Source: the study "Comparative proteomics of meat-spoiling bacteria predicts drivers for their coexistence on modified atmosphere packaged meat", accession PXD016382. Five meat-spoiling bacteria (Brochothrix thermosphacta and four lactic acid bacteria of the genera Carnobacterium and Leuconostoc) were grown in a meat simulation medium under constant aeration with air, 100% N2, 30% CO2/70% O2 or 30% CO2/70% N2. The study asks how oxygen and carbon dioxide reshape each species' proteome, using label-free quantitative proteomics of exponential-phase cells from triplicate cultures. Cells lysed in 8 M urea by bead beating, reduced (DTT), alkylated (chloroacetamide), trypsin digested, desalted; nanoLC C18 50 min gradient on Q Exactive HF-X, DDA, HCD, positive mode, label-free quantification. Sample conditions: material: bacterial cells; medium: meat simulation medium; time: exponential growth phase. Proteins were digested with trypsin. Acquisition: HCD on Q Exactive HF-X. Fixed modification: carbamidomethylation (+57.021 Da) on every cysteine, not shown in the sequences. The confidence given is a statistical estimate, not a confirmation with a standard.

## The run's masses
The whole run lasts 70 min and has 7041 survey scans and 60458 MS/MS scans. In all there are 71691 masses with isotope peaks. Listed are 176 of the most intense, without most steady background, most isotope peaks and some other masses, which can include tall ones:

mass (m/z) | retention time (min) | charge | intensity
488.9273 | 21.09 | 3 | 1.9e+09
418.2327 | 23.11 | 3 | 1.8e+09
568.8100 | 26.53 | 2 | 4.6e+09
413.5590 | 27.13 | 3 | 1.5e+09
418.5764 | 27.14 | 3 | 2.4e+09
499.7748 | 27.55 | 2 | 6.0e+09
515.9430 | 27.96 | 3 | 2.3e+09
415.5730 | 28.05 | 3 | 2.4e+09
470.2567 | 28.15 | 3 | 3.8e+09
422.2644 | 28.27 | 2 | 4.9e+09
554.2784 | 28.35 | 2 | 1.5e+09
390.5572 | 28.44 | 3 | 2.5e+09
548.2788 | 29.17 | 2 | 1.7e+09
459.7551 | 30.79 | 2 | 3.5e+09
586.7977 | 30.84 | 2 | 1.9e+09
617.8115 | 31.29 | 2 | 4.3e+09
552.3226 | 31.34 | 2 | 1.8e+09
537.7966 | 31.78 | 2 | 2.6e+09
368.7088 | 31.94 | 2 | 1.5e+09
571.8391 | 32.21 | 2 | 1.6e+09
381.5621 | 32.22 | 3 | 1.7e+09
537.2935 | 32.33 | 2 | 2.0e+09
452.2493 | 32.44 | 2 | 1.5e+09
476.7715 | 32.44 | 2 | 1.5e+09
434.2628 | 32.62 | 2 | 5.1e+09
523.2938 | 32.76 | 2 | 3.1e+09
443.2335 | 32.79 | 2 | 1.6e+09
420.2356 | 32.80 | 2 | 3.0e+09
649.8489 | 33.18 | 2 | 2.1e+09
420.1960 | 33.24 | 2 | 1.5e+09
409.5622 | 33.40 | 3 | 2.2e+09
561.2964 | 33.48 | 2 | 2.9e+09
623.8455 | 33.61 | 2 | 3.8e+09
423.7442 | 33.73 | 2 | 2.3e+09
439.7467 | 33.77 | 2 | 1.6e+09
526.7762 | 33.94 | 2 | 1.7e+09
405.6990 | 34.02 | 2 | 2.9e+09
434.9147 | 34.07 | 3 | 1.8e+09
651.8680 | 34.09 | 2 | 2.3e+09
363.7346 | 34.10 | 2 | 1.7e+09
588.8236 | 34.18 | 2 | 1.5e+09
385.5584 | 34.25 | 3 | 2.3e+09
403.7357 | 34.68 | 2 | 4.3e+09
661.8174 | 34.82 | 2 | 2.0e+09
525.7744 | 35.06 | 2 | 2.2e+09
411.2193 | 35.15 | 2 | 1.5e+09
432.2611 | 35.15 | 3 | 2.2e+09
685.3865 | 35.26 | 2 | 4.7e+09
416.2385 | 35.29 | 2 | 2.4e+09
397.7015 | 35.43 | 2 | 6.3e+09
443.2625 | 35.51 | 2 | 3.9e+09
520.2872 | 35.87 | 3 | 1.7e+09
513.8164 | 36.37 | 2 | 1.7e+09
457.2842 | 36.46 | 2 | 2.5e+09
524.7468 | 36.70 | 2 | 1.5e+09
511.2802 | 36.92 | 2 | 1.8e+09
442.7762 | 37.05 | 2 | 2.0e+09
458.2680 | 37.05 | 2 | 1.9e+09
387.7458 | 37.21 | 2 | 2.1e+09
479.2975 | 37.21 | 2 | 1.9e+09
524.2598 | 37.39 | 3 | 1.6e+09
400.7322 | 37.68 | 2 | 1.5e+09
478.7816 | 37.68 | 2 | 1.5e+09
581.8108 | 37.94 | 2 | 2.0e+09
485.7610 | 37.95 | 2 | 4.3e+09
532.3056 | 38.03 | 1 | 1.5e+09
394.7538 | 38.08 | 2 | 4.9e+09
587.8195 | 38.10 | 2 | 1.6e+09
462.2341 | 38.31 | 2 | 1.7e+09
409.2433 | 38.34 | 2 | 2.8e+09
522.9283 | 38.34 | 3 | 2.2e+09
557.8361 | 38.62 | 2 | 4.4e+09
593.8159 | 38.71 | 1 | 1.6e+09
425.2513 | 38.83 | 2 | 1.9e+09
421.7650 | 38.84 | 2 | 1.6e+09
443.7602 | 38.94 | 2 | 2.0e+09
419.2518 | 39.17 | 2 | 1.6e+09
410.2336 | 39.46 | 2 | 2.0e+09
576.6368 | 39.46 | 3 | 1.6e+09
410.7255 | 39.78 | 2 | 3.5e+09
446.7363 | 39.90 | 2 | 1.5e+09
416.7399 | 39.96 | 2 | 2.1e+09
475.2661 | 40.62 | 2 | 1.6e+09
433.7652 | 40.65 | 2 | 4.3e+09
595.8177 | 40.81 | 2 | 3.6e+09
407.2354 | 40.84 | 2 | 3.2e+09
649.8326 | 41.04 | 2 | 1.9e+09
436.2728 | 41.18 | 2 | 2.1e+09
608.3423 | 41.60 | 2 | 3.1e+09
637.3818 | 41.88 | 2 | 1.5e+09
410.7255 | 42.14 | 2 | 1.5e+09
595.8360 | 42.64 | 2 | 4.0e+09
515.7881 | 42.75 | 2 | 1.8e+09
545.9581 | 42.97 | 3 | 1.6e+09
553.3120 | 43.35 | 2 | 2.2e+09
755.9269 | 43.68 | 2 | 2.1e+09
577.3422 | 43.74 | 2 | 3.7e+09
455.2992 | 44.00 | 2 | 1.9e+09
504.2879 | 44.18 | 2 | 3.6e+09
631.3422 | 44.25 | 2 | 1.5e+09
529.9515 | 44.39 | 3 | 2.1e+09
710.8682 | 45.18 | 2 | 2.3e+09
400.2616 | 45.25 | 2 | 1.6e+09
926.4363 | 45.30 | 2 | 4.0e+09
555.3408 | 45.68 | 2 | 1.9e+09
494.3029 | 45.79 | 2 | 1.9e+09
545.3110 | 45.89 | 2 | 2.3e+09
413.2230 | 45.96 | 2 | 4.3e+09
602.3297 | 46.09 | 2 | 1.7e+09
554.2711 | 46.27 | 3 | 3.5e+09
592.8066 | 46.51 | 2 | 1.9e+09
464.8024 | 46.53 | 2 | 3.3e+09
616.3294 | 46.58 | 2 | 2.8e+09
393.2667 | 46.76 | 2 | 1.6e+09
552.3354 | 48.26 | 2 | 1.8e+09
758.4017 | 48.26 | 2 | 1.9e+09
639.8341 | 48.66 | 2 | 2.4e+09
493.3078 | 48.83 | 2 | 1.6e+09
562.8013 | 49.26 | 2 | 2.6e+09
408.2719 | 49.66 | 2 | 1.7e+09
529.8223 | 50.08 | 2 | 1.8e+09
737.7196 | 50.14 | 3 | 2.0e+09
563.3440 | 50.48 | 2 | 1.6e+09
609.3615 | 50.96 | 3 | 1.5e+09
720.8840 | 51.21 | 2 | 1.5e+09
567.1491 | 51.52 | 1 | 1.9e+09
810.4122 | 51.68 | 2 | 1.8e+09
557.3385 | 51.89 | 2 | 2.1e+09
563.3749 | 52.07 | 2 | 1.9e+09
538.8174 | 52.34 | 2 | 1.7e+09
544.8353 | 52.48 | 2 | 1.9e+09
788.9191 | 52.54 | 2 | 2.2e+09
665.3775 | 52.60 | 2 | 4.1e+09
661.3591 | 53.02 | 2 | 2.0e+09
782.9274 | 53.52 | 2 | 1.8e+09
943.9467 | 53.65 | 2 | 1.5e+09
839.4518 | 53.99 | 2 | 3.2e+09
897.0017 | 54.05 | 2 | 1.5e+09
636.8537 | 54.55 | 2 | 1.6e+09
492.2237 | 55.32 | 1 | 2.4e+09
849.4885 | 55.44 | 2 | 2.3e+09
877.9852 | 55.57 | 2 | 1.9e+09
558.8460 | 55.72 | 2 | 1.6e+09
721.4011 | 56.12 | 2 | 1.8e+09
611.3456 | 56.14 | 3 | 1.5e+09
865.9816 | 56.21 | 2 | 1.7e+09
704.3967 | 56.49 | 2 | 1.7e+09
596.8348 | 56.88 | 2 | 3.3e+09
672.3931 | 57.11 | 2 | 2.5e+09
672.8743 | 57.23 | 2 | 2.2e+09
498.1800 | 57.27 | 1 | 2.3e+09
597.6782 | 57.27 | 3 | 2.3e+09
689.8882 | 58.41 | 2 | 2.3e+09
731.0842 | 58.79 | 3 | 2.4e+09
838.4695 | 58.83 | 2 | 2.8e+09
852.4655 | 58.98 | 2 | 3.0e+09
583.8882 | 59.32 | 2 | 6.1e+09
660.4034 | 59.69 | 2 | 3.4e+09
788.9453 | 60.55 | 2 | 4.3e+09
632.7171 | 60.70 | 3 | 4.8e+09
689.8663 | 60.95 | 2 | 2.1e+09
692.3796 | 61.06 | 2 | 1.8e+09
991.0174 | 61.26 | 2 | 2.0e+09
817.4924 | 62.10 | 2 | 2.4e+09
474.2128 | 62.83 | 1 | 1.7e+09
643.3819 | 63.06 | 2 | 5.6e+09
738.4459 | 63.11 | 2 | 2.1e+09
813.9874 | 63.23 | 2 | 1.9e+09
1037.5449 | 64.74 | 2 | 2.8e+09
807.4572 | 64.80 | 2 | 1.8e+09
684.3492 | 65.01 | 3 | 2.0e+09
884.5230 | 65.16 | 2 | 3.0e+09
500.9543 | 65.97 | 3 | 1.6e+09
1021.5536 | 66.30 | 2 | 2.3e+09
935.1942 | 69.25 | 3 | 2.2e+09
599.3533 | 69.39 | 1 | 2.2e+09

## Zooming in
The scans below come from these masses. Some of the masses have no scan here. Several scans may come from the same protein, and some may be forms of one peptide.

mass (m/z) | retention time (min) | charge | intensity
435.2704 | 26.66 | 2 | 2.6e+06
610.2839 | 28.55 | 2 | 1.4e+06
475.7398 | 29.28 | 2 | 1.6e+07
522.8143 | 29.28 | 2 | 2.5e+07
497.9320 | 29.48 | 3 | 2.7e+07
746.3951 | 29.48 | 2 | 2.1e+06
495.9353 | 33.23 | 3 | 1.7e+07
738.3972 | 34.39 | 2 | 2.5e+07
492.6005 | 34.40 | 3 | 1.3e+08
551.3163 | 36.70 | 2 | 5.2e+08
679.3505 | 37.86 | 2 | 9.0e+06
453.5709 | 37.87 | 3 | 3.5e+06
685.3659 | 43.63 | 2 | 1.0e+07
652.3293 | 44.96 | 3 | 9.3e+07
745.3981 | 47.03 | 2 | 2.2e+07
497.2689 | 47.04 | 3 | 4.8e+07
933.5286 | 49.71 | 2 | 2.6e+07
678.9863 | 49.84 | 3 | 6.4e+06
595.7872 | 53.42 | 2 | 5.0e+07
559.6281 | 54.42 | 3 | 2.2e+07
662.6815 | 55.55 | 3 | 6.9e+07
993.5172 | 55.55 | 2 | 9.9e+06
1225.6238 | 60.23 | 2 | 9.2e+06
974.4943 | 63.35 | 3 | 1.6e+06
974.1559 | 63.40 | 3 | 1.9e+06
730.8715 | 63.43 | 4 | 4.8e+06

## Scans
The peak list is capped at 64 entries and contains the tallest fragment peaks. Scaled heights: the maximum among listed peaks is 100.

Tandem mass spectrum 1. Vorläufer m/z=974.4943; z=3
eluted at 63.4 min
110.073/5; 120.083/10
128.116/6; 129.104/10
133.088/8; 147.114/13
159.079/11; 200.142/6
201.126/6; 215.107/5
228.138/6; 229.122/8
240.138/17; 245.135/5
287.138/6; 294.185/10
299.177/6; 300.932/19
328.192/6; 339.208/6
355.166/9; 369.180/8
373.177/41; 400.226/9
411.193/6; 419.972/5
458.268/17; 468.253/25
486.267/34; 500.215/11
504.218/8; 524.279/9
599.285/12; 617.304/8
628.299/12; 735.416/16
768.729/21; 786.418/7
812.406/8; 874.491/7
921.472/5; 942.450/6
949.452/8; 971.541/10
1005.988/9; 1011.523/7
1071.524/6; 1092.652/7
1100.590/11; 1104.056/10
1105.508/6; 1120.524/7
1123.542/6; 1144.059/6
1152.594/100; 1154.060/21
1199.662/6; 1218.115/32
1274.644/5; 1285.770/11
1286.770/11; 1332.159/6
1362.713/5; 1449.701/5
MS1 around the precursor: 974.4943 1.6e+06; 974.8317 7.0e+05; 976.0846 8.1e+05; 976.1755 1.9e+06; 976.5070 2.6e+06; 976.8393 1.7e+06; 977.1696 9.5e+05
Assignment: GTVDIMPGESEKWQYVEHVAQEIFK isolated at M+1
Match confidence: secure, 99%
Source protein: Histidine--tRNA ligase (hisS, A0A1D2L7L8)
Annotated peaks:
1152.59: y19++
373.18: b4
486.27: b5
1218.12: y20++
468.25: b5-H2O
458.27: a5
240.14: b3-H2O
735.42: y6
147.11: y1
628.30: internal-PGESEK
599.29: b6-H2O
1100.59: y9
159.08: b2
120.08: imm(F)
294.19: y2
971.54: y8
129.10: y1-H2O
1104.06: y18++
355.17: b4-H2O
617.30: b6
1120.52: b20-NH3++
328.19: internal-VDI
1332.16: y22++
1199.66: y10
1144.06: y19-NH3++
299.18: internal-VAQ
1362.71: y11
1274.64: y21++
110.07: imm(H)
921.47: y23+++

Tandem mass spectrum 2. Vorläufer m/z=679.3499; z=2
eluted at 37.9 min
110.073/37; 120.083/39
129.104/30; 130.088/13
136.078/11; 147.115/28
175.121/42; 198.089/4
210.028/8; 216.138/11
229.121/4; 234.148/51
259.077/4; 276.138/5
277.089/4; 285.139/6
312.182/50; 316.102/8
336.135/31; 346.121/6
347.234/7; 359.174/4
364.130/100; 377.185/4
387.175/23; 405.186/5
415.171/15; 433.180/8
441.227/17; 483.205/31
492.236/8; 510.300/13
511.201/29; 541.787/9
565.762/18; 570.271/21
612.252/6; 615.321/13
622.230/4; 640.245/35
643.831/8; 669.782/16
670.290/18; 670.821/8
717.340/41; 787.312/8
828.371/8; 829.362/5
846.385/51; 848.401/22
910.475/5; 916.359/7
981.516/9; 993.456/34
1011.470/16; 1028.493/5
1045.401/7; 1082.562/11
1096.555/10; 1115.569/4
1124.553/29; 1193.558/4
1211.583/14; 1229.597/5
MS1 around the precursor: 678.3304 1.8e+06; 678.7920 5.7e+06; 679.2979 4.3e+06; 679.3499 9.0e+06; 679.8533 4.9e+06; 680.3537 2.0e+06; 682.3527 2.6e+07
Assignment: AGFTAERDYLSK
Match confidence: secure, 99%
Source protein: Histidine--tRNA ligase (hisS, A0A1D2L7L8)
Annotated peaks:
234.15: y2
120.08: imm(F)
993.46: b9-H2O
129.10: y1-H2O
1124.55: b10
147.12: y1
848.40: b8
1011.47: b9
1211.58: b11
510.30: y4
130.09: y1-NH3
615.32: y10++
216.14: y2-H2O
136.08: imm(Y)
1082.56: y9
1096.56: a10
981.52: y8
541.79: y9++
643.83: y11++
347.23: y3
276.14: b3
910.48: y7
377.19: b4
359.17: b4-H2O

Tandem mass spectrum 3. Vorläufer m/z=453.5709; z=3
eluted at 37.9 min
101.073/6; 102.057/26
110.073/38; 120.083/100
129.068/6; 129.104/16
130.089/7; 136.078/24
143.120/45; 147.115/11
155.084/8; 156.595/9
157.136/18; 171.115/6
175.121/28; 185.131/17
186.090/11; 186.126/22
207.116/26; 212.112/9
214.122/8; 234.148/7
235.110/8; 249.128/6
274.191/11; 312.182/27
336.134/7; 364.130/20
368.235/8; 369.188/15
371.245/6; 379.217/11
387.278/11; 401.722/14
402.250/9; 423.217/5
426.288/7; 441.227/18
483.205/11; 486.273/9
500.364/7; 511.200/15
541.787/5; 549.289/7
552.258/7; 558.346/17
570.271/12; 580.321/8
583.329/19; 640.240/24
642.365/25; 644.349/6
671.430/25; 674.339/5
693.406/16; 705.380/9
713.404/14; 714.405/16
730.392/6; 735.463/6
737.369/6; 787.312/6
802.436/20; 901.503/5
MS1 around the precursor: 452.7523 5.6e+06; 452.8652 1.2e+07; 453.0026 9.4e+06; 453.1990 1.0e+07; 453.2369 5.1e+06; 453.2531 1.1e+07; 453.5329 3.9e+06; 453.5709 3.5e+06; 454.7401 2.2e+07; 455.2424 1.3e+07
Assignment: AGFTAERDYLSK isolated at M+1
Match confidence: uncertain, 40%
Source protein: Histidine--tRNA ligase (hisS, A0A1D2L7L8), if the peptide is right
Annotated peaks:
120.08: imm(F)
136.08: imm(Y)
147.12: y1
130.09: y1-NH3
234.15: y2
101.07: a2
129.07: b2
541.79: y9++

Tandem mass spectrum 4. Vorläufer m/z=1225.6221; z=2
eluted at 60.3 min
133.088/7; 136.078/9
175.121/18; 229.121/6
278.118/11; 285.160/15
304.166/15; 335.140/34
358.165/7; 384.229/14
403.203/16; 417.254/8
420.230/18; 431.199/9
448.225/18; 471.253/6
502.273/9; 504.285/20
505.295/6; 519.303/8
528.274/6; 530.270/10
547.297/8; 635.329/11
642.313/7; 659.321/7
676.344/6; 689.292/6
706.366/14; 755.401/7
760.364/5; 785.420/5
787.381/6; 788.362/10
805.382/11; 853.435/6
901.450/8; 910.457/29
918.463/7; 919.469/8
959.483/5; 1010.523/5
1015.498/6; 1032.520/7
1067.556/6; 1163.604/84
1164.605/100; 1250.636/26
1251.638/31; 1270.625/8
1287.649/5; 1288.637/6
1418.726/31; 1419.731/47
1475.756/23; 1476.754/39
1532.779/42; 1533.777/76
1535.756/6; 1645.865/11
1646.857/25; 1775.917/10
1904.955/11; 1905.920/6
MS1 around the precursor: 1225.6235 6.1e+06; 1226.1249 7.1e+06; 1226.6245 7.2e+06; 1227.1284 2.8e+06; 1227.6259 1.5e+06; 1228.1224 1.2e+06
Assignment: YNGLVEELGGPASPGVGFAMSIER
Match confidence: secure, 99%
Source protein: Histidine--tRNA ligase (hisS, A0A1D2L7L8)
Annotated peaks:
1164.61: y11 isotope
1163.60: y11
1533.78: y16 isotope
1419.73: y14 isotope
1532.78: y16
1476.75: y15 isotope
335.14: b3
1418.73: y14
1251.64: y12 isotope
910.46: y8
1250.64: y12
1475.76: y15
504.29: y4
448.23: b4
420.23: a4
175.12: y1
285.16: internal-NGL
304.17: y2
384.23: internal-NGLV
706.37: y6
805.38: b7
278.12: b2
635.33: y5
1645.87: y17
788.36: b7-NH3
530.27: b5-NH3
136.08: imm(Y)
431.20: b4-NH3
417.25: y3
901.45: b8-NH3
547.30: b5
519.30: a5
919.47: b8 isotope
1270.63: b13-NH3
1032.52: b10
918.46: b8
358.17: internal-VEE
676.34: b6
787.38: b7-H2O
229.12: internal-VE
853.44: y7
471.25: internal-LVEE
1287.65: b13

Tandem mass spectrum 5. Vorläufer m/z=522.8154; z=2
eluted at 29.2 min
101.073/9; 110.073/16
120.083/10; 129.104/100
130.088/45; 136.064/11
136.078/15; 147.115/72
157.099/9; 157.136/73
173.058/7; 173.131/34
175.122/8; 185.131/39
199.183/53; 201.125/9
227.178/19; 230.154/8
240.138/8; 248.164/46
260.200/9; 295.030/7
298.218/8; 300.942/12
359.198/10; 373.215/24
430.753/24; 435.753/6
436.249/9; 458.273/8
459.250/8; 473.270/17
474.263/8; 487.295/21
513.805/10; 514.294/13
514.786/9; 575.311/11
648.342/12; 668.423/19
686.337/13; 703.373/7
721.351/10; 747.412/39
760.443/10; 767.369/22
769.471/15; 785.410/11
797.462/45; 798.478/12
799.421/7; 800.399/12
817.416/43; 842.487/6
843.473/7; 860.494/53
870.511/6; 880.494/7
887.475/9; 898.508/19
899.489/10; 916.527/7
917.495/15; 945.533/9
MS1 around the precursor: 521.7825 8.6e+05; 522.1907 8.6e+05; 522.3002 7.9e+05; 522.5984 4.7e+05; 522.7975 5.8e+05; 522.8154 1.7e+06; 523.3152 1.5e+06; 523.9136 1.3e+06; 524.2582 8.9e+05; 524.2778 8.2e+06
Assignment: ALIVRDETK
Match confidence: secure, 99%
Source protein: RNA methyltransferase (rlmBB, A0A1D2LU52)
Annotated peaks:
129.10: y1-H2O
157.14: a2
147.12: y1
860.49: y7
248.16: y2
130.09: y1-NH3
797.46: b7
747.41: y6
185.13: b2
430.75: y7++
487.30: y8++
668.42: b6
898.51: b8
769.47: a7
648.34: y5
359.20: y3-H2O
513.81: precursor-H2O++
298.22: b3
230.15: y2-H2O
843.47: y7-NH3
880.49: b8-H2O
842.49: y7-H2O
Likely co-fragmented peptide: LLNQTTPEK/2 at m/z 522.30, with b2 227.18, y3 373.22, y4 474.26, y5 575.31, y6 703.37, y7 817.42

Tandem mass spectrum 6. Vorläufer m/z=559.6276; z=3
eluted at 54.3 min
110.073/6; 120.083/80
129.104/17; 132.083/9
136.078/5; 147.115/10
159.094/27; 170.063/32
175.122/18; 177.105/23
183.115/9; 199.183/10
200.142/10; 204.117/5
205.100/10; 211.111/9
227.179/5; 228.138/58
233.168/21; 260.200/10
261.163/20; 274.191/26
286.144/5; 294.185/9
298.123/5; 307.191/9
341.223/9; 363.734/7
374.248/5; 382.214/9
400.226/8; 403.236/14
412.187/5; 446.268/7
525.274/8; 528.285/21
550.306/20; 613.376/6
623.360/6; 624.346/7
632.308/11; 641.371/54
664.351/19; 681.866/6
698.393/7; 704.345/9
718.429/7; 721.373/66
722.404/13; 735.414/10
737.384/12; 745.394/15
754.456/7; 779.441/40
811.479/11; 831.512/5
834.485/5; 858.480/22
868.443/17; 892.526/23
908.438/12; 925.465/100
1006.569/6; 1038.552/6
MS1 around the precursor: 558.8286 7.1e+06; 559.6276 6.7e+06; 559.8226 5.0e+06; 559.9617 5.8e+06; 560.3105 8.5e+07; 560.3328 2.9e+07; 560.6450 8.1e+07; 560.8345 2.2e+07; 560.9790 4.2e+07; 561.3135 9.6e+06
Assignment: WQYVEHVAQEIFK
Match confidence: probable, 90%
Source protein: Histidine--tRNA ligase (hisS, A0A1D2L7L8)
Annotated peaks:
120.08: imm(F)
159.09: imm(W)
129.10: y1-H2O
737.38: y12-NH3++
147.12: y1
735.41: y6
294.19: y2
110.07: imm(H)
681.87: y11++
298.12: b2-NH3
136.08: imm(Y)
834.49: y7
Likely co-fragmented peptide: GDKVQLIGFGNFEVR/3 at m/z 560.31, with y1 175.12, y2 274.19, b4 400.23, y3 403.24, b5 528.29, y4 550.31, b6 641.37, y5 664.35, y6 721.37, b7 754.46, b8 811.48, y7 868.44, y8 925.47, y9 1038.55

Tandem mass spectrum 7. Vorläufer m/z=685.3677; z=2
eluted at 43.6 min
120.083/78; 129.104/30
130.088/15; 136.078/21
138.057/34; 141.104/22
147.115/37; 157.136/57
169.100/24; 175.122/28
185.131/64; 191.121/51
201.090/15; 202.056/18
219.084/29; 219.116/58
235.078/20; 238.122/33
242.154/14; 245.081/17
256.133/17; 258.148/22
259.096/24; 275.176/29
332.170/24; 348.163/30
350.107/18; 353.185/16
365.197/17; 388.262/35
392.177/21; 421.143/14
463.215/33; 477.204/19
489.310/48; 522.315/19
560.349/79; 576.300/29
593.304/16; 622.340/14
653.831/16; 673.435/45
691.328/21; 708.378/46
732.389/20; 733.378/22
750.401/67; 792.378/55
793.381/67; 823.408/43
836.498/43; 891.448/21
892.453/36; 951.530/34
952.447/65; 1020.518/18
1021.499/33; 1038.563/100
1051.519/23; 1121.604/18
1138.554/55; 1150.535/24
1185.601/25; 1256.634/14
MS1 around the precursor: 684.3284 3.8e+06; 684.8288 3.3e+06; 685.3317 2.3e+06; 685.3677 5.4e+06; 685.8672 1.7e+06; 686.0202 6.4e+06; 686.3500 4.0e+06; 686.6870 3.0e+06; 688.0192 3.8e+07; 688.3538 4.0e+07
Assignment: IAM[Oxidation]SDYIATLQK
Match confidence: secure, 99%
Source protein: Histidine--tRNA ligase (hisS, A0A1D2L7L8)
Annotated peaks:
1038.56: y9
560.35: y5
185.13: b2
157.14: a2
792.38: b7-H2O
489.31: y4
673.44: y6
836.50: y7
147.12: y1
388.26: y3
951.53: y8
129.10: y1-H2O
275.18: y2
1185.60: y10
332.17: b3
258.15: y2-NH3
136.08: imm(Y)
350.11: internal-M[Oxidation]SD
1121.60: y10-CH4SO
593.30: y10++
130.09: y1-NH3
1256.63: y11
421.14: internal-AM[Oxidation]SD
Likely co-fragmented peptide: QHVLSGQPASVEDGEFLSR/3 at m/z 686.02, with y1 175.12, b3 365.20, y4 522.32, b6 622.34, y6 708.38, b7 750.40, y7 823.41, y8 952.45, y9 1051.52, y10 1138.55

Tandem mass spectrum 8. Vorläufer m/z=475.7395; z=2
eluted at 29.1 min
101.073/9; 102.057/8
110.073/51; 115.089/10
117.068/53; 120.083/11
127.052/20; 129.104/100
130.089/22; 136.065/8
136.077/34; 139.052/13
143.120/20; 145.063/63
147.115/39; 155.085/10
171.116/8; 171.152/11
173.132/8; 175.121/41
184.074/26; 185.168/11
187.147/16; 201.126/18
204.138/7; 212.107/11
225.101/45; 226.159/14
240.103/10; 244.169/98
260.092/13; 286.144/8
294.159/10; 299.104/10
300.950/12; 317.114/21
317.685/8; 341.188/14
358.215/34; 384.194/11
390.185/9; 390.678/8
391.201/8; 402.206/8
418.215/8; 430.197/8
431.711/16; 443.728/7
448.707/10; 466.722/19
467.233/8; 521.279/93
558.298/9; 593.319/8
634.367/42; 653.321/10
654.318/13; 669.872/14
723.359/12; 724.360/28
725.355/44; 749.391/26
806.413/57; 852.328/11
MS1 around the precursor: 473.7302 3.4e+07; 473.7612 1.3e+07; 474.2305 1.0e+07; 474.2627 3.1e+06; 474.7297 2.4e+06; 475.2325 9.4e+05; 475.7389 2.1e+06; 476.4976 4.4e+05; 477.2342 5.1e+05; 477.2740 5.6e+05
Assignment: GSGDIYNPK
Match confidence: secure, 99%
Source protein: RNA methyltransferase (rlmBB, A0A1D2LU52)
Annotated peaks:
129.10: y1-H2O
244.17: y2
521.28: y4
145.06: b2
806.41: y7
117.07: a2
634.37: y5
147.12: y1
136.08: imm(Y)
358.22: y3
184.07: b3-H2O
749.39: y6
130.09: y1-NH3
317.11: b4
127.05: b2-H2O
226.16: y2-H2O
341.19: y3-NH3
260.09: internal-SGD
212.11: internal-NP
299.10: b4-H2O
467.23: precursor-NH3++
402.21: a5
286.14: internal-GDI
317.69: y5++
430.20: b5
391.20: internal-IYN

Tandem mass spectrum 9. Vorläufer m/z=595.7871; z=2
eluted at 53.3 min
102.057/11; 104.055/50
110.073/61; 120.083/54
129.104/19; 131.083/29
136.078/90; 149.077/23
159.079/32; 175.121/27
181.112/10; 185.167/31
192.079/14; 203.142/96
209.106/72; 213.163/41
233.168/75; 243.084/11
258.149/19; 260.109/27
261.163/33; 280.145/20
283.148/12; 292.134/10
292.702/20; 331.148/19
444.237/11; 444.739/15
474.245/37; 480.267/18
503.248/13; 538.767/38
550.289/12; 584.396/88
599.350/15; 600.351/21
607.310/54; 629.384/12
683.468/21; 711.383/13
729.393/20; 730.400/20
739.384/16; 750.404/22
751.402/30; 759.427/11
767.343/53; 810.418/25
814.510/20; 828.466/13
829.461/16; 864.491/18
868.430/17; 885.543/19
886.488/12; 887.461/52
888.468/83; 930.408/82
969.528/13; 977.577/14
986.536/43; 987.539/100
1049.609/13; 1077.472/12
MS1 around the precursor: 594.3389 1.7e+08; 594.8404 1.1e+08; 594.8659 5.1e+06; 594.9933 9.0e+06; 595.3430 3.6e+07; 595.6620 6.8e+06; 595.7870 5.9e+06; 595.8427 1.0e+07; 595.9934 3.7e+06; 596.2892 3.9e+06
Assignment: LFYCGPMFR
Match confidence: secure, 99%
Source protein: Histidine--tRNA ligase (hisS, A0A1D2L7L8)
Annotated peaks:
136.08: imm(Y)
930.41: y7
233.17: a2
607.31: y5
120.08: imm(F)
767.34: y6
104.06: imm(M)
261.16: b2
175.12: y1
550.29: y4
1077.47: y8
Likely co-fragmented peptide: MQALGYAYAMVPAIKR/3 at m/z 594.99, with b2 260.11, b3 331.15, y5 584.40, y6 683.47, y7 814.51, y8 885.54

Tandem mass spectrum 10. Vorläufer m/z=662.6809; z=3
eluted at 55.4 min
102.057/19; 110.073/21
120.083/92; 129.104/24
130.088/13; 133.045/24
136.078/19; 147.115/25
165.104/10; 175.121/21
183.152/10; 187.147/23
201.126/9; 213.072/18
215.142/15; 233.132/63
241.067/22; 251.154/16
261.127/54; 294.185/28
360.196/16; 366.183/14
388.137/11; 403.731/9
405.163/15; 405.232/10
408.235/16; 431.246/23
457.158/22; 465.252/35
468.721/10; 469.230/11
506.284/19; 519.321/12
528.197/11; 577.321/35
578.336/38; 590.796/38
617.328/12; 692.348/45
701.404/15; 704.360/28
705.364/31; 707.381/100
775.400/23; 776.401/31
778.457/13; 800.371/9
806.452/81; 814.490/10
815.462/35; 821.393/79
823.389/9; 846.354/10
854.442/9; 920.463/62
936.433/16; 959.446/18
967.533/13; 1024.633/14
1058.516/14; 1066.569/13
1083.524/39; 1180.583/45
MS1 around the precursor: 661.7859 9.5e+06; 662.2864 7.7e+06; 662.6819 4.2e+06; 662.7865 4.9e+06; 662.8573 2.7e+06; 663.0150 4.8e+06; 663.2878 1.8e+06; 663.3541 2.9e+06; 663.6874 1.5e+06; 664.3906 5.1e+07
Assignment: HLDVIEVPYVEDATMVR
Match confidence: secure, 99%
Source protein: Histidine--tRNA ligase (hisS, A0A1D2L7L8)
Annotated peaks:
707.38: b6
806.45: b7
821.39: y7
233.13: b4++
920.46: y8
261.13: internal-PY
692.35: y6
1180.58: y10
1083.52: y9
590.80: y10++
578.34: b5
465.25: b4
577.32: y5
705.36: b12++
175.12: y1
110.07: imm(H)
102.06: imm(E)
506.28: y4
136.08: imm(Y)
251.15: b2
360.20: internal-VPY
366.18: b3
1066.57: b9
778.46: a7
405.23: y3
403.73: b7++

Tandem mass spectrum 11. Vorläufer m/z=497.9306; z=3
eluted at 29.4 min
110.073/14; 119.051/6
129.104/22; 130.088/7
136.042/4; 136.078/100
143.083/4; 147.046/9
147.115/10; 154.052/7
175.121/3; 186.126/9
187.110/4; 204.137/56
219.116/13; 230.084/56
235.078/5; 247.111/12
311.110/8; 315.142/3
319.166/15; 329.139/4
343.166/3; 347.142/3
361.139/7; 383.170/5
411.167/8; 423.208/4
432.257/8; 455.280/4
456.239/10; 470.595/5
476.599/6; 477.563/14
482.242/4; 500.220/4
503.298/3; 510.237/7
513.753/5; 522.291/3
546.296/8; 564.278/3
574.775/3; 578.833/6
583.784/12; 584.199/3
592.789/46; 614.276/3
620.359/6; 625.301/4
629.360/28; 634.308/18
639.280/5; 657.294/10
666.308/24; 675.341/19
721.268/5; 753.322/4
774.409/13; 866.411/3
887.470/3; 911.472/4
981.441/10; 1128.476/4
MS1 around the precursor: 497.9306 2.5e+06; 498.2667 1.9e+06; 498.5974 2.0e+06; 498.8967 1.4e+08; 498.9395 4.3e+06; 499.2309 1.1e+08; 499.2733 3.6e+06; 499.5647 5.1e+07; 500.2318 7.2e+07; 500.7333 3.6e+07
Assignment: SM[Oxidation]TLRPEGTASVAR
Match confidence: probable, 90%
Source protein: Histidine--tRNA ligase (hisS, A0A1D2L7L8)
Annotated peaks:
629.36: y12++
432.26: y4
620.36: y12-H2O++
578.83: y11++
476.60: precursor-CH4SO+++
235.08: b2
175.12: y1
887.47: y9
503.30: y5
522.29: y10++
Likely co-fragmented peptide: YM[Oxidation]GTDHVENIDGK/3 at m/z 498.90, with y1 147.12, y2 204.14, b2 311.11, y3 319.17, y5 546.30, y6 675.34, b6 721.27, y7 774.41, y8 911.47

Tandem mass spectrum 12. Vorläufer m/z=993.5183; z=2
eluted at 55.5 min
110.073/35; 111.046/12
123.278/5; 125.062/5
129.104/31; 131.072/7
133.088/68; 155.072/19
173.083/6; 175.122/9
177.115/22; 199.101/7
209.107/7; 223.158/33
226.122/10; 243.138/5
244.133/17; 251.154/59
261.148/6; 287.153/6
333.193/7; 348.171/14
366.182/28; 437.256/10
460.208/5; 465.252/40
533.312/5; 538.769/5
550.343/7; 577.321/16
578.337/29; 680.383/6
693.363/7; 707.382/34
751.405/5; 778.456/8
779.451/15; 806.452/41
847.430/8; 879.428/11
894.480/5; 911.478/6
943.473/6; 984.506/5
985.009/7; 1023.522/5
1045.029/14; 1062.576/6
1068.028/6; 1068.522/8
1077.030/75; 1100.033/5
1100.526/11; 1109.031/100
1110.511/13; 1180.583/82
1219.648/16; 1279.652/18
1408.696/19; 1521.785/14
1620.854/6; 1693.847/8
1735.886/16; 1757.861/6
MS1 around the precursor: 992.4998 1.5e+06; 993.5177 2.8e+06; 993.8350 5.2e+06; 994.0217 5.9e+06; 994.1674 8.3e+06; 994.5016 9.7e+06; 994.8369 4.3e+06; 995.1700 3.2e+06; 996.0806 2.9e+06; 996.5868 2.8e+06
Same neutral mass as scan 10, at another charge and at about the same time. Recurring here: scan 10's b3, b4, b5, b6, b7, y1, y5 and y10.
Assignment: HLDVIEVPYVEDATMVR
Match confidence: secure, 99%
Source protein: Histidine--tRNA ligase (hisS, A0A1D2L7L8)
Annotated peaks:
1180.58: y10
251.15: b2
806.45: b7
465.25: b4
110.07: imm(H)
707.38: b6
223.16: a2
578.34: b5
366.18: b3
1408.70: y12
1279.65: y11
577.32: y5
1735.89: y15
1521.79: y13
348.17: b3-H2O
437.26: a4
175.12: y1
778.46: a7
550.34: a5
985.01: precursor-NH3++
1620.85: y14
243.14: internal-IE
984.51: precursor-H2O++

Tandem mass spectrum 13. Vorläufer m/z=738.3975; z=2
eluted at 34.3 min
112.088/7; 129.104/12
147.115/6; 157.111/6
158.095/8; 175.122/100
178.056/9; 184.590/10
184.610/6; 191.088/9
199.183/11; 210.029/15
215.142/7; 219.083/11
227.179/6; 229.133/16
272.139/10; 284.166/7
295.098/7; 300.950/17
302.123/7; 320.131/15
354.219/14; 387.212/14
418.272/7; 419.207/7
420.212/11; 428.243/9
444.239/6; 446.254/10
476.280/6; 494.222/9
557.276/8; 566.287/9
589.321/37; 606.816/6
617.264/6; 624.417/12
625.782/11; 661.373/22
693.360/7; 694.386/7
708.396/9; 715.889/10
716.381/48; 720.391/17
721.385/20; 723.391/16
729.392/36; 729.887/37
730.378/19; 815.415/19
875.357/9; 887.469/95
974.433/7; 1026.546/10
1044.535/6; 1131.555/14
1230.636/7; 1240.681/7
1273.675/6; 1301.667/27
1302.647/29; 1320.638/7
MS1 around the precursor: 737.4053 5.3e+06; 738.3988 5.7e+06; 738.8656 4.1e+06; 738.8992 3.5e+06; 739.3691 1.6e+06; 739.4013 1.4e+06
Compared with scan 11, the neutral mass is about 15.99 Da lighter. Shared peaks include that scan's y1 and y9. Shifted by that mass: that scan's b2 to 219.08.
Assignment: SMTLRPEGTASVAR
Match confidence: secure, 99%
Source protein: Histidine--tRNA ligase (hisS, A0A1D2L7L8)
Annotated peaks:
175.12: y1
887.47: y9
729.89: precursor-NH3++
589.32: b5
729.39: precursor-H2O++
1301.67: b13
661.37: y7
815.42: b7
229.13: y2-NH3
320.13: b3
1131.56: b11
219.08: b2
1026.55: y10-NH3
566.29: b11++
191.09: a2
158.10: y1-NH3
557.28: b11-H2O++
302.12: b3-H2O
1230.64: b12
215.14: internal-TL
112.09: imm(R-NH3)
1240.68: y12-NH3
444.24: y9++
606.82: b12-H2O++
1273.68: a13
1044.54: b10
157.11: y1-H2O

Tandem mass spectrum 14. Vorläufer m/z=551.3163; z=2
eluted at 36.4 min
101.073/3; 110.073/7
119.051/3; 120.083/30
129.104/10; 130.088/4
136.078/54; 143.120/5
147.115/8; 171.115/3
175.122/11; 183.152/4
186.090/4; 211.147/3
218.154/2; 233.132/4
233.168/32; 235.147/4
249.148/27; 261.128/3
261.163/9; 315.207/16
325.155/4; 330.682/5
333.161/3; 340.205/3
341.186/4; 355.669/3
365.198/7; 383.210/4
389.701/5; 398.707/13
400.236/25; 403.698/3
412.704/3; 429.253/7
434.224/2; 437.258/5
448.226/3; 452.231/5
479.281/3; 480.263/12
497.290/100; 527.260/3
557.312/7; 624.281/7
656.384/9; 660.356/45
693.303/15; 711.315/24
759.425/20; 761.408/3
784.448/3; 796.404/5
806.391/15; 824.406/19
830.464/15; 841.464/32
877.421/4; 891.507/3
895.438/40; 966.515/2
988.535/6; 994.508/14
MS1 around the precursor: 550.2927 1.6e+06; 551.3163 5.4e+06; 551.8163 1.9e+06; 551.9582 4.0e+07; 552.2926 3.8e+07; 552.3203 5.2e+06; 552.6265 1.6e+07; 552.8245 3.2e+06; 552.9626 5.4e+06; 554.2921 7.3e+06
Assignment: LFGQVNQPAK
Match confidence: secure, 99%
Source protein: Histidine--tRNA ligase (hisS, A0A1D2L7L8)
Annotated peaks:
841.46: y8
233.17: a2
120.08: imm(F)
315.21: y3
129.10: y1-H2O
656.38: y6
261.16: b2
147.12: y1
557.31: y5
988.54: y9
130.09: y1-NH3
333.16: internal-FGQ
101.07: imm(Q)
784.45: y7
218.15: y2
Likely co-fragmented peptide: AGVHSGDSIAVYPPQR/3 at m/z 551.96, with y1 175.12, b4 365.20, y3 400.24, b5 452.23, y4 497.29, b7 624.28, y5 660.36, b8 711.32, y6 759.43, b9 824.41, y7 830.46, b10 895.44, b11 994.51

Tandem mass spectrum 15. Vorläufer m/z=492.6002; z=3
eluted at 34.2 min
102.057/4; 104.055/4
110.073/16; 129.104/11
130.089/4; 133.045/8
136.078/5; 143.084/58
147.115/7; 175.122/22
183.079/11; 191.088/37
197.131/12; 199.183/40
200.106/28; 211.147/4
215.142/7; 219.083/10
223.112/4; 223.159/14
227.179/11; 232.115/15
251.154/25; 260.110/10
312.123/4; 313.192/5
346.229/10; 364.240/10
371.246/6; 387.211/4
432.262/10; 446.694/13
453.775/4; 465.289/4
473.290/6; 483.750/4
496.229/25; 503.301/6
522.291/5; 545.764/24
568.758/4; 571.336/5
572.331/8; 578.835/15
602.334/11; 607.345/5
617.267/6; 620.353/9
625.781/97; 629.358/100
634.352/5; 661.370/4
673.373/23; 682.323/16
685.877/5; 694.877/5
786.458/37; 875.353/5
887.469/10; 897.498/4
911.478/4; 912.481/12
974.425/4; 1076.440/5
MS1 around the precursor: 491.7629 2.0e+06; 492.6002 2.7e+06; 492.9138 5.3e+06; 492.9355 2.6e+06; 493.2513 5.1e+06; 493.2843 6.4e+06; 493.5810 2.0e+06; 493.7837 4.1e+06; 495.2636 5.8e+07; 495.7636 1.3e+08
The same neutral mass as scan 13, at another charge and at about the same time. Recurring here: scan 13's b2, y1, y7 and y9.
Assignment: SMTLRPEGTASVAR
Match confidence: secure, 99%
Source protein: Histidine--tRNA ligase (hisS, A0A1D2L7L8)
Annotated peaks:
629.36: y12++
191.09: a2
175.12: y1
578.84: y11++
432.26: y4
887.47: y9
219.08: b2
620.35: y12-H2O++
371.25: internal-TLR
503.30: y5
685.88: y13-H2O++
522.29: y10++
694.88: y13++
102.06: imm(E)
661.37: y7
104.06: imm(M)

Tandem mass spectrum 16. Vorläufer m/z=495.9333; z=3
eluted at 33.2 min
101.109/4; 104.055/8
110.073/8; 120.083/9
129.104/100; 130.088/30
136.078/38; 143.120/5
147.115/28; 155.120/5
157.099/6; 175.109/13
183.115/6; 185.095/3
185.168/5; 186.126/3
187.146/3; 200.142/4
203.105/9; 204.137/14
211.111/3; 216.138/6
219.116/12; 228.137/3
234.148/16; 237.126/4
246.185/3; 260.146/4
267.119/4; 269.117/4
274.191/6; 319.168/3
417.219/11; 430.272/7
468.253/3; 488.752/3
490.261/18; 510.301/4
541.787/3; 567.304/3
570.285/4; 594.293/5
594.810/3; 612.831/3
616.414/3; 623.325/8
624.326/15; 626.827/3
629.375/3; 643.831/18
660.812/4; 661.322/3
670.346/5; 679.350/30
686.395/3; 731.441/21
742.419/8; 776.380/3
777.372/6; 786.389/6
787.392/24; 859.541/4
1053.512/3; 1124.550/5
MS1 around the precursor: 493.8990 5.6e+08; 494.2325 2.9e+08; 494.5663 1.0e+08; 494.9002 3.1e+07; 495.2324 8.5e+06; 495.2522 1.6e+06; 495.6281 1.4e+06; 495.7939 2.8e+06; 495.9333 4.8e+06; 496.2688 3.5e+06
Relative to scan 2, the neutral mass is about 128.09 Da heavier. Shared peaks include that scan's y1, y2, y4, y9++ and y11++.
Assignment: KAGFTAERDYLSK
Match confidence: secure, 99%
Source protein: Histidine--tRNA ligase (hisS, A0A1D2L7L8)
Annotated peaks:
129.10: y1-H2O
136.08: imm(Y)
130.09: y1-NH3
679.35: y12++
147.12: y1
643.83: y11++
490.26: precursor-NH3+++
234.15: y2
120.08: imm(F)
183.12: b2-NH3
216.14: y2-H2O
670.35: b12++
510.30: y4
101.11: a1
570.29: b10++
200.14: b2
626.83: b11++
541.79: y9++
488.75: b9++

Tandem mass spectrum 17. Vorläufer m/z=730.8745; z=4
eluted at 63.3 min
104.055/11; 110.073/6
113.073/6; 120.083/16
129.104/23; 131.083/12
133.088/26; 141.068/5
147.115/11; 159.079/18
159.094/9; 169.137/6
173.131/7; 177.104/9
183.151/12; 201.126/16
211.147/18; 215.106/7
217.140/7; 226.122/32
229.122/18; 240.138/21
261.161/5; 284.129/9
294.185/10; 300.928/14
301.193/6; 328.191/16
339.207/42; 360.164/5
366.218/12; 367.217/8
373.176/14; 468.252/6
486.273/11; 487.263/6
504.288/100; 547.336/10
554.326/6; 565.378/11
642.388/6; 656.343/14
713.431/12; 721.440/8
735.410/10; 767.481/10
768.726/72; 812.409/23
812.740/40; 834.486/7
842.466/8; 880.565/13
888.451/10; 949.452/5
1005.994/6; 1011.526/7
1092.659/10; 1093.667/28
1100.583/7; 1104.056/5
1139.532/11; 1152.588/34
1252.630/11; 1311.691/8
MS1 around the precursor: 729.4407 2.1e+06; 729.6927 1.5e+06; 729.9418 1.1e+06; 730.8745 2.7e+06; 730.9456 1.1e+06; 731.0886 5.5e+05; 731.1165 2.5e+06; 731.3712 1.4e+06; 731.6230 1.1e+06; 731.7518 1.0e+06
Against scan 6, the neutral mass is about 1243.61 Da heavier. The peaks in common include that scan's y1, y2, y6 and y7.
Assignment: GTVDIMPGESEKWQYVEHVAQEIFK
Match confidence: probable, 90%
Source protein: Histidine--tRNA ligase (hisS, A0A1D2L7L8)
Annotated peaks:
768.73: y19+++
812.74: y20+++ isotope
1152.59: y19++
812.41: y20+++
129.10: y1-H2O
240.14: b3-H2O
159.08: b2
328.19: internal-VDI
120.08: imm(F)
373.18: b4
131.08: a2
147.12: y1
486.27: y8++
104.06: imm(M)
735.41: y6
888.45: y22+++
294.19: y2
159.09: imm(W)
284.13: internal-PGE
1100.58: y9
834.49: y7
468.25: b5-H2O
110.07: imm(H)
360.16: internal-DIM
1104.06: y18++
141.07: b2-H2O

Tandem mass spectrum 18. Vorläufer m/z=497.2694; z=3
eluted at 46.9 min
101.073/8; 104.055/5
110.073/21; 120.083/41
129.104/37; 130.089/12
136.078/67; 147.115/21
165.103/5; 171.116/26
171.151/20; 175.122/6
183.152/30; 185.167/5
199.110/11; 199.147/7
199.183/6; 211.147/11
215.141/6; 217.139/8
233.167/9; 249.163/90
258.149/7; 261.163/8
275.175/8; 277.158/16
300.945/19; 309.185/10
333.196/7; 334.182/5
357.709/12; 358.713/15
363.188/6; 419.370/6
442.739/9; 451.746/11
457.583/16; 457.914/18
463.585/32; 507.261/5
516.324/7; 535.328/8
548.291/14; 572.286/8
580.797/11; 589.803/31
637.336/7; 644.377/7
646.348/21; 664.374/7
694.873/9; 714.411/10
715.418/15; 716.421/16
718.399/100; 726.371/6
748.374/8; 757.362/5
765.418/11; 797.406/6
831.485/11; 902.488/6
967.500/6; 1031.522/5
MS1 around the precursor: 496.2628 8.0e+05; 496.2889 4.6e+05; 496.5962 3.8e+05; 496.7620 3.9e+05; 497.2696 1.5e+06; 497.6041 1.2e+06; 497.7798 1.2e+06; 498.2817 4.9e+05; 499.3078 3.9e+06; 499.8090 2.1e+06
Assignment: TPIFEHTELFQK
Match confidence: secure, 99%
Source protein: Histidine--tRNA ligase (hisS, A0A1D2L7L8)
Annotated peaks:
120.08: imm(F)
129.10: y1-H2O
463.59: y11+++
589.80: y9++
171.12: a2
110.07: imm(H)
147.12: y1
646.35: y10++
130.09: y1-NH3
580.80: y9-H2O++
451.75: y7++
765.42: y6
199.11: b2
442.74: y7-H2O++
694.87: y11++
535.33: y4
275.18: y2
101.07: imm(Q)
637.34: y10-H2O++
258.15: y2-NH3
664.37: y5
902.49: y7
363.19: b6++
1031.52: y8
507.26: y8-H2O++

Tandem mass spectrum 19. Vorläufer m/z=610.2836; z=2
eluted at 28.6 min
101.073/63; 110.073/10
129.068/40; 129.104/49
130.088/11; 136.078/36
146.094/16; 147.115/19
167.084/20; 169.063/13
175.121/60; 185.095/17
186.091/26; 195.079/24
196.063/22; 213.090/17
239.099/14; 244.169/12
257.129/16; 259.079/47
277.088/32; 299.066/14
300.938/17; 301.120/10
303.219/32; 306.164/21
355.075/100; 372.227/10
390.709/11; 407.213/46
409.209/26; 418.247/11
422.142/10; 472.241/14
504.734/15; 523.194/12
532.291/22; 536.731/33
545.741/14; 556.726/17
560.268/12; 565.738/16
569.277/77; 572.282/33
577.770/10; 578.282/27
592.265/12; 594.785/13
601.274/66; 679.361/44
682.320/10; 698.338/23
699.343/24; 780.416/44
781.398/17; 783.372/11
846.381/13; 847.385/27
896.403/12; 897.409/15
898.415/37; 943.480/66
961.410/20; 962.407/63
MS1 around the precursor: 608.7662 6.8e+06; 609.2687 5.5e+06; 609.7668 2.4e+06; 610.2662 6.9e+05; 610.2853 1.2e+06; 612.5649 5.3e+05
Assignment: EM[Oxidation]YTFNDRK
Match confidence: secure, 99%
Source protein: Histidine--tRNA ligase (hisS, A0A1D2L7L8)
Annotated peaks:
601.27: precursor-H2O++
943.48: y7
129.10: y1-H2O
259.08: b2-H2O
679.36: y5
780.42: y6
136.08: imm(Y)
277.09: b2
303.22: y2
578.28: precursor-CH4SO++
532.29: y4
147.12: y1
213.09: b2-CH4SO
472.24: y7++
523.19: b4-H2O
130.09: y1-NH3
418.25: y3
390.71: y6++
422.14: b3-H2O

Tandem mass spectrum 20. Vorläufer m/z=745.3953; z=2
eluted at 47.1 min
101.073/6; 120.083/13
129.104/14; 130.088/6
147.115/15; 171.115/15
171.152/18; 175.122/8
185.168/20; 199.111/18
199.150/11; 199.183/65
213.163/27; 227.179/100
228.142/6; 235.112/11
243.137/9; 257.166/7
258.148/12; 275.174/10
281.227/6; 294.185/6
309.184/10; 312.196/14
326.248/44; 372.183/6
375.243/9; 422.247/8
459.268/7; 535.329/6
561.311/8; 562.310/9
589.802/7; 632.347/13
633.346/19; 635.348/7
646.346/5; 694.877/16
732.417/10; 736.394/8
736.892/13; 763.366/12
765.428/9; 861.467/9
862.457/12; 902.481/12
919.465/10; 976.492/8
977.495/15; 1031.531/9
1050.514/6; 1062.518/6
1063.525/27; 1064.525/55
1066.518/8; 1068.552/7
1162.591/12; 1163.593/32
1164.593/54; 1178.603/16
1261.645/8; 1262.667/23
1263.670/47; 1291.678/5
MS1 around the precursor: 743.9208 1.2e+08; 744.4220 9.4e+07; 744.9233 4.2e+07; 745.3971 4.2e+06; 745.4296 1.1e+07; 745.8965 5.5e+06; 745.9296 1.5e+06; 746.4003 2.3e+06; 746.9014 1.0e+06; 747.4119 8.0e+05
Same neutral mass as scan 18, at another charge and at about the same time. Shared peaks include scan 18's y2, y4, y6, y7, y8, y9++, y10++ and y11++.
Assignment: TPIFEHTELFQK
Match confidence: probable, 90%
Source protein: Histidine--tRNA ligase (hisS, A0A1D2L7L8)
Annotated peaks:
199.11: b2
694.88: y11++
1178.60: y9
171.12: a2
147.12: y1
312.20: b3
129.10: y1-H2O
736.89: precursor-NH3++
120.08: imm(F)
258.15: y2-NH3
902.48: y7
275.17: y2
1031.53: y8
765.43: y6
422.25: y3
736.39: precursor-H2O++
257.17: y2-H2O
459.27: b4
589.80: y9++
1068.55: b9
130.09: y1-NH3
101.07: imm(Q)
535.33: y4
294.19: b3-H2O
646.35: y10++
1291.68: y10
Likely co-fragmented peptide: IIVVSDEVAADTVR/2 at m/z 743.92, with y1 175.12, b2 227.18, b3 326.25, y3 375.24, y6 632.35, y10 1062.52

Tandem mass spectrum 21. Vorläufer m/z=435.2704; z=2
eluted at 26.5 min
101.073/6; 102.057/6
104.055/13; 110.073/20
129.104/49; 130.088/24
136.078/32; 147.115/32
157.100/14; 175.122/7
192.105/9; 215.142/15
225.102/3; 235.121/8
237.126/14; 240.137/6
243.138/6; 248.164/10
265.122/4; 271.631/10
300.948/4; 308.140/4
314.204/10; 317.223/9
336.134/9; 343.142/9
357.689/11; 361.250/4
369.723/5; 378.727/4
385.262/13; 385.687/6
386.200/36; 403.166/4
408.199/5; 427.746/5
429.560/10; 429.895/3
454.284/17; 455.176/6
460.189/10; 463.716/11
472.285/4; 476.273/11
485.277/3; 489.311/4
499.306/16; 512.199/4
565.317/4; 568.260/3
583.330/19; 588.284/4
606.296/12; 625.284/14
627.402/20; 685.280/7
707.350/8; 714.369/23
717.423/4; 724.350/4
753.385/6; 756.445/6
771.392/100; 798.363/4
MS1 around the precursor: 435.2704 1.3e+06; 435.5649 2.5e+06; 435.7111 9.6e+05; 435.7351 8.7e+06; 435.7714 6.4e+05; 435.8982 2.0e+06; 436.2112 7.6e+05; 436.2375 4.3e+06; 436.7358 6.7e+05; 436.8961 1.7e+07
Assignment: LEKNPLR
Match confidence: probable, 90%
Source protein: Histidine--tRNA ligase (hisS, A0A1D2L7L8)
Annotated peaks:
627.40: y5
499.31: y4
215.14: a2
385.26: y3
314.20: y5++
175.12: y1
756.45: y6
102.06: imm(E)
243.14: b2
369.72: y6-H2O++
378.73: y6++
485.28: b4

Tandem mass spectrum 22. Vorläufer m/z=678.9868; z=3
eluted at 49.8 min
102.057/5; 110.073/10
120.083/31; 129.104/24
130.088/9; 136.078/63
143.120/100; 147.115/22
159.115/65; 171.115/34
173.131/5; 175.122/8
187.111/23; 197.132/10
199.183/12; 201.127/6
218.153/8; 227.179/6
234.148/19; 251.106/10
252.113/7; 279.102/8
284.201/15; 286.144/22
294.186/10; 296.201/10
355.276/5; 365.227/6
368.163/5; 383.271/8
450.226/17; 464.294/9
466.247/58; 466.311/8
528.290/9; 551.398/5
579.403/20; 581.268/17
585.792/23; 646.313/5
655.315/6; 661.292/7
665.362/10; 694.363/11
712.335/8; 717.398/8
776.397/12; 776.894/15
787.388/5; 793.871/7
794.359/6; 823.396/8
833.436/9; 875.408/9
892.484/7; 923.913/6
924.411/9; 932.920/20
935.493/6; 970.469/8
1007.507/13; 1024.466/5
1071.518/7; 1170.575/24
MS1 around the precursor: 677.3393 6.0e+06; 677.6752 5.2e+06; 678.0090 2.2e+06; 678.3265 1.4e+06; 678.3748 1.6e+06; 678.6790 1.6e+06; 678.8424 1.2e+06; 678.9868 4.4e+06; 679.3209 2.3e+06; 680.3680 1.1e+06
Assignment: GLDYYNHTTFEIMSESK
Match confidence: secure, 99%
Source protein: Histidine--tRNA ligase (hisS, A0A1D2L7L8)
Annotated peaks:
143.12: a2
136.08: imm(Y)
171.12: b2
120.08: imm(F)
129.10: y1-H2O
286.14: b3
147.12: y1
932.92: y15++
234.15: y2
581.27: y5
450.23: y4
110.07: imm(H)
251.11: internal-DY-CO
875.41: y14++
924.41: y15-NH3++
130.09: y1-NH3
823.40: y7
970.47: y8
279.10: internal-DY
712.34: y12++
1071.52: y9
793.87: y13++
252.11: internal-NH
923.91: y15-H2O++
655.32: y11++
646.31: y11-H2O++
102.06: imm(E)

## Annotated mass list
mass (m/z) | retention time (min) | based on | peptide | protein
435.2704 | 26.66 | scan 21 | LEKNPLR | hisS
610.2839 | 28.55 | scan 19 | EM[Oxidation]YTFNDRK | hisS
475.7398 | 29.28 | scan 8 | GSGDIYNPK | rlmBB
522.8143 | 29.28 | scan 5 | ALIVRDETK | rlmBB
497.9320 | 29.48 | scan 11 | SM[Oxidation]TLRPEGTASVAR | hisS
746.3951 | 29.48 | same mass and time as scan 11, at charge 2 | SM[Oxidation]TLRPEGTASVAR | hisS
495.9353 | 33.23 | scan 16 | KAGFTAERDYLSK | hisS
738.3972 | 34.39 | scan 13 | SMTLRPEGTASVAR | hisS
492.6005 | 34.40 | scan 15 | SMTLRPEGTASVAR | hisS
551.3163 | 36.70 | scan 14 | LFGQVNQPAK | hisS
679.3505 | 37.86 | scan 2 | AGFTAERDYLSK | hisS
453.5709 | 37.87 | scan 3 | AGFTAERDYLSK isolated at M+1 (only a guess) | hisS, if the peptide is right
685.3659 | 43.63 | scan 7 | IAM[Oxidation]SDYIATLQK | hisS
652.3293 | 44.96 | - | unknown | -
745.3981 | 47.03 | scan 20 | TPIFEHTELFQK | hisS
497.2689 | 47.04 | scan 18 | TPIFEHTELFQK | hisS
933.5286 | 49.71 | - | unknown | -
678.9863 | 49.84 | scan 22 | GLDYYNHTTFEIMSESK | hisS
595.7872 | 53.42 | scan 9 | LFYCGPMFR | hisS
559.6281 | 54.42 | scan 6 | WQYVEHVAQEIFK | hisS
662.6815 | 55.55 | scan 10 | HLDVIEVPYVEDATMVR | hisS
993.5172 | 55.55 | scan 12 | HLDVIEVPYVEDATMVR | hisS
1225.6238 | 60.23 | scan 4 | YNGLVEELGGPASPGVGFAMSIER | hisS
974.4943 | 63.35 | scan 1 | GTVDIMPGESEKWQYVEHVAQEIFK isolated at M+1 | hisS
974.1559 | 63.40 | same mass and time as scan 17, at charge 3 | GTVDIMPGESEKWQYVEHVAQEIFK | hisS
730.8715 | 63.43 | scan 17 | GTVDIMPGESEKWQYVEHVAQEIFK | hisS

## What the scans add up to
- Scans 1, 2, 4, 6, 7, 9, 10, 11, 12, 13, 14, 15, 16, 17, 18, 19, 20, 21 and 22: 14 peptides of Histidine--tRNA ligase (hisS, A0A1D2L7L8). These scans cover residues 8-32, 41-52, 64-72, 75-88, 95-113, 199-205, 242-275, 289-312, 354-366 and 409-420 of its 428 residues. Scan 3 may belong here too.
- Scans 5 and 8: 2 peptides of RNA methyltransferase (rlmBB, A0A1D2LU52). These scans cover residues 50-58 and 141-149 of its 260 residues.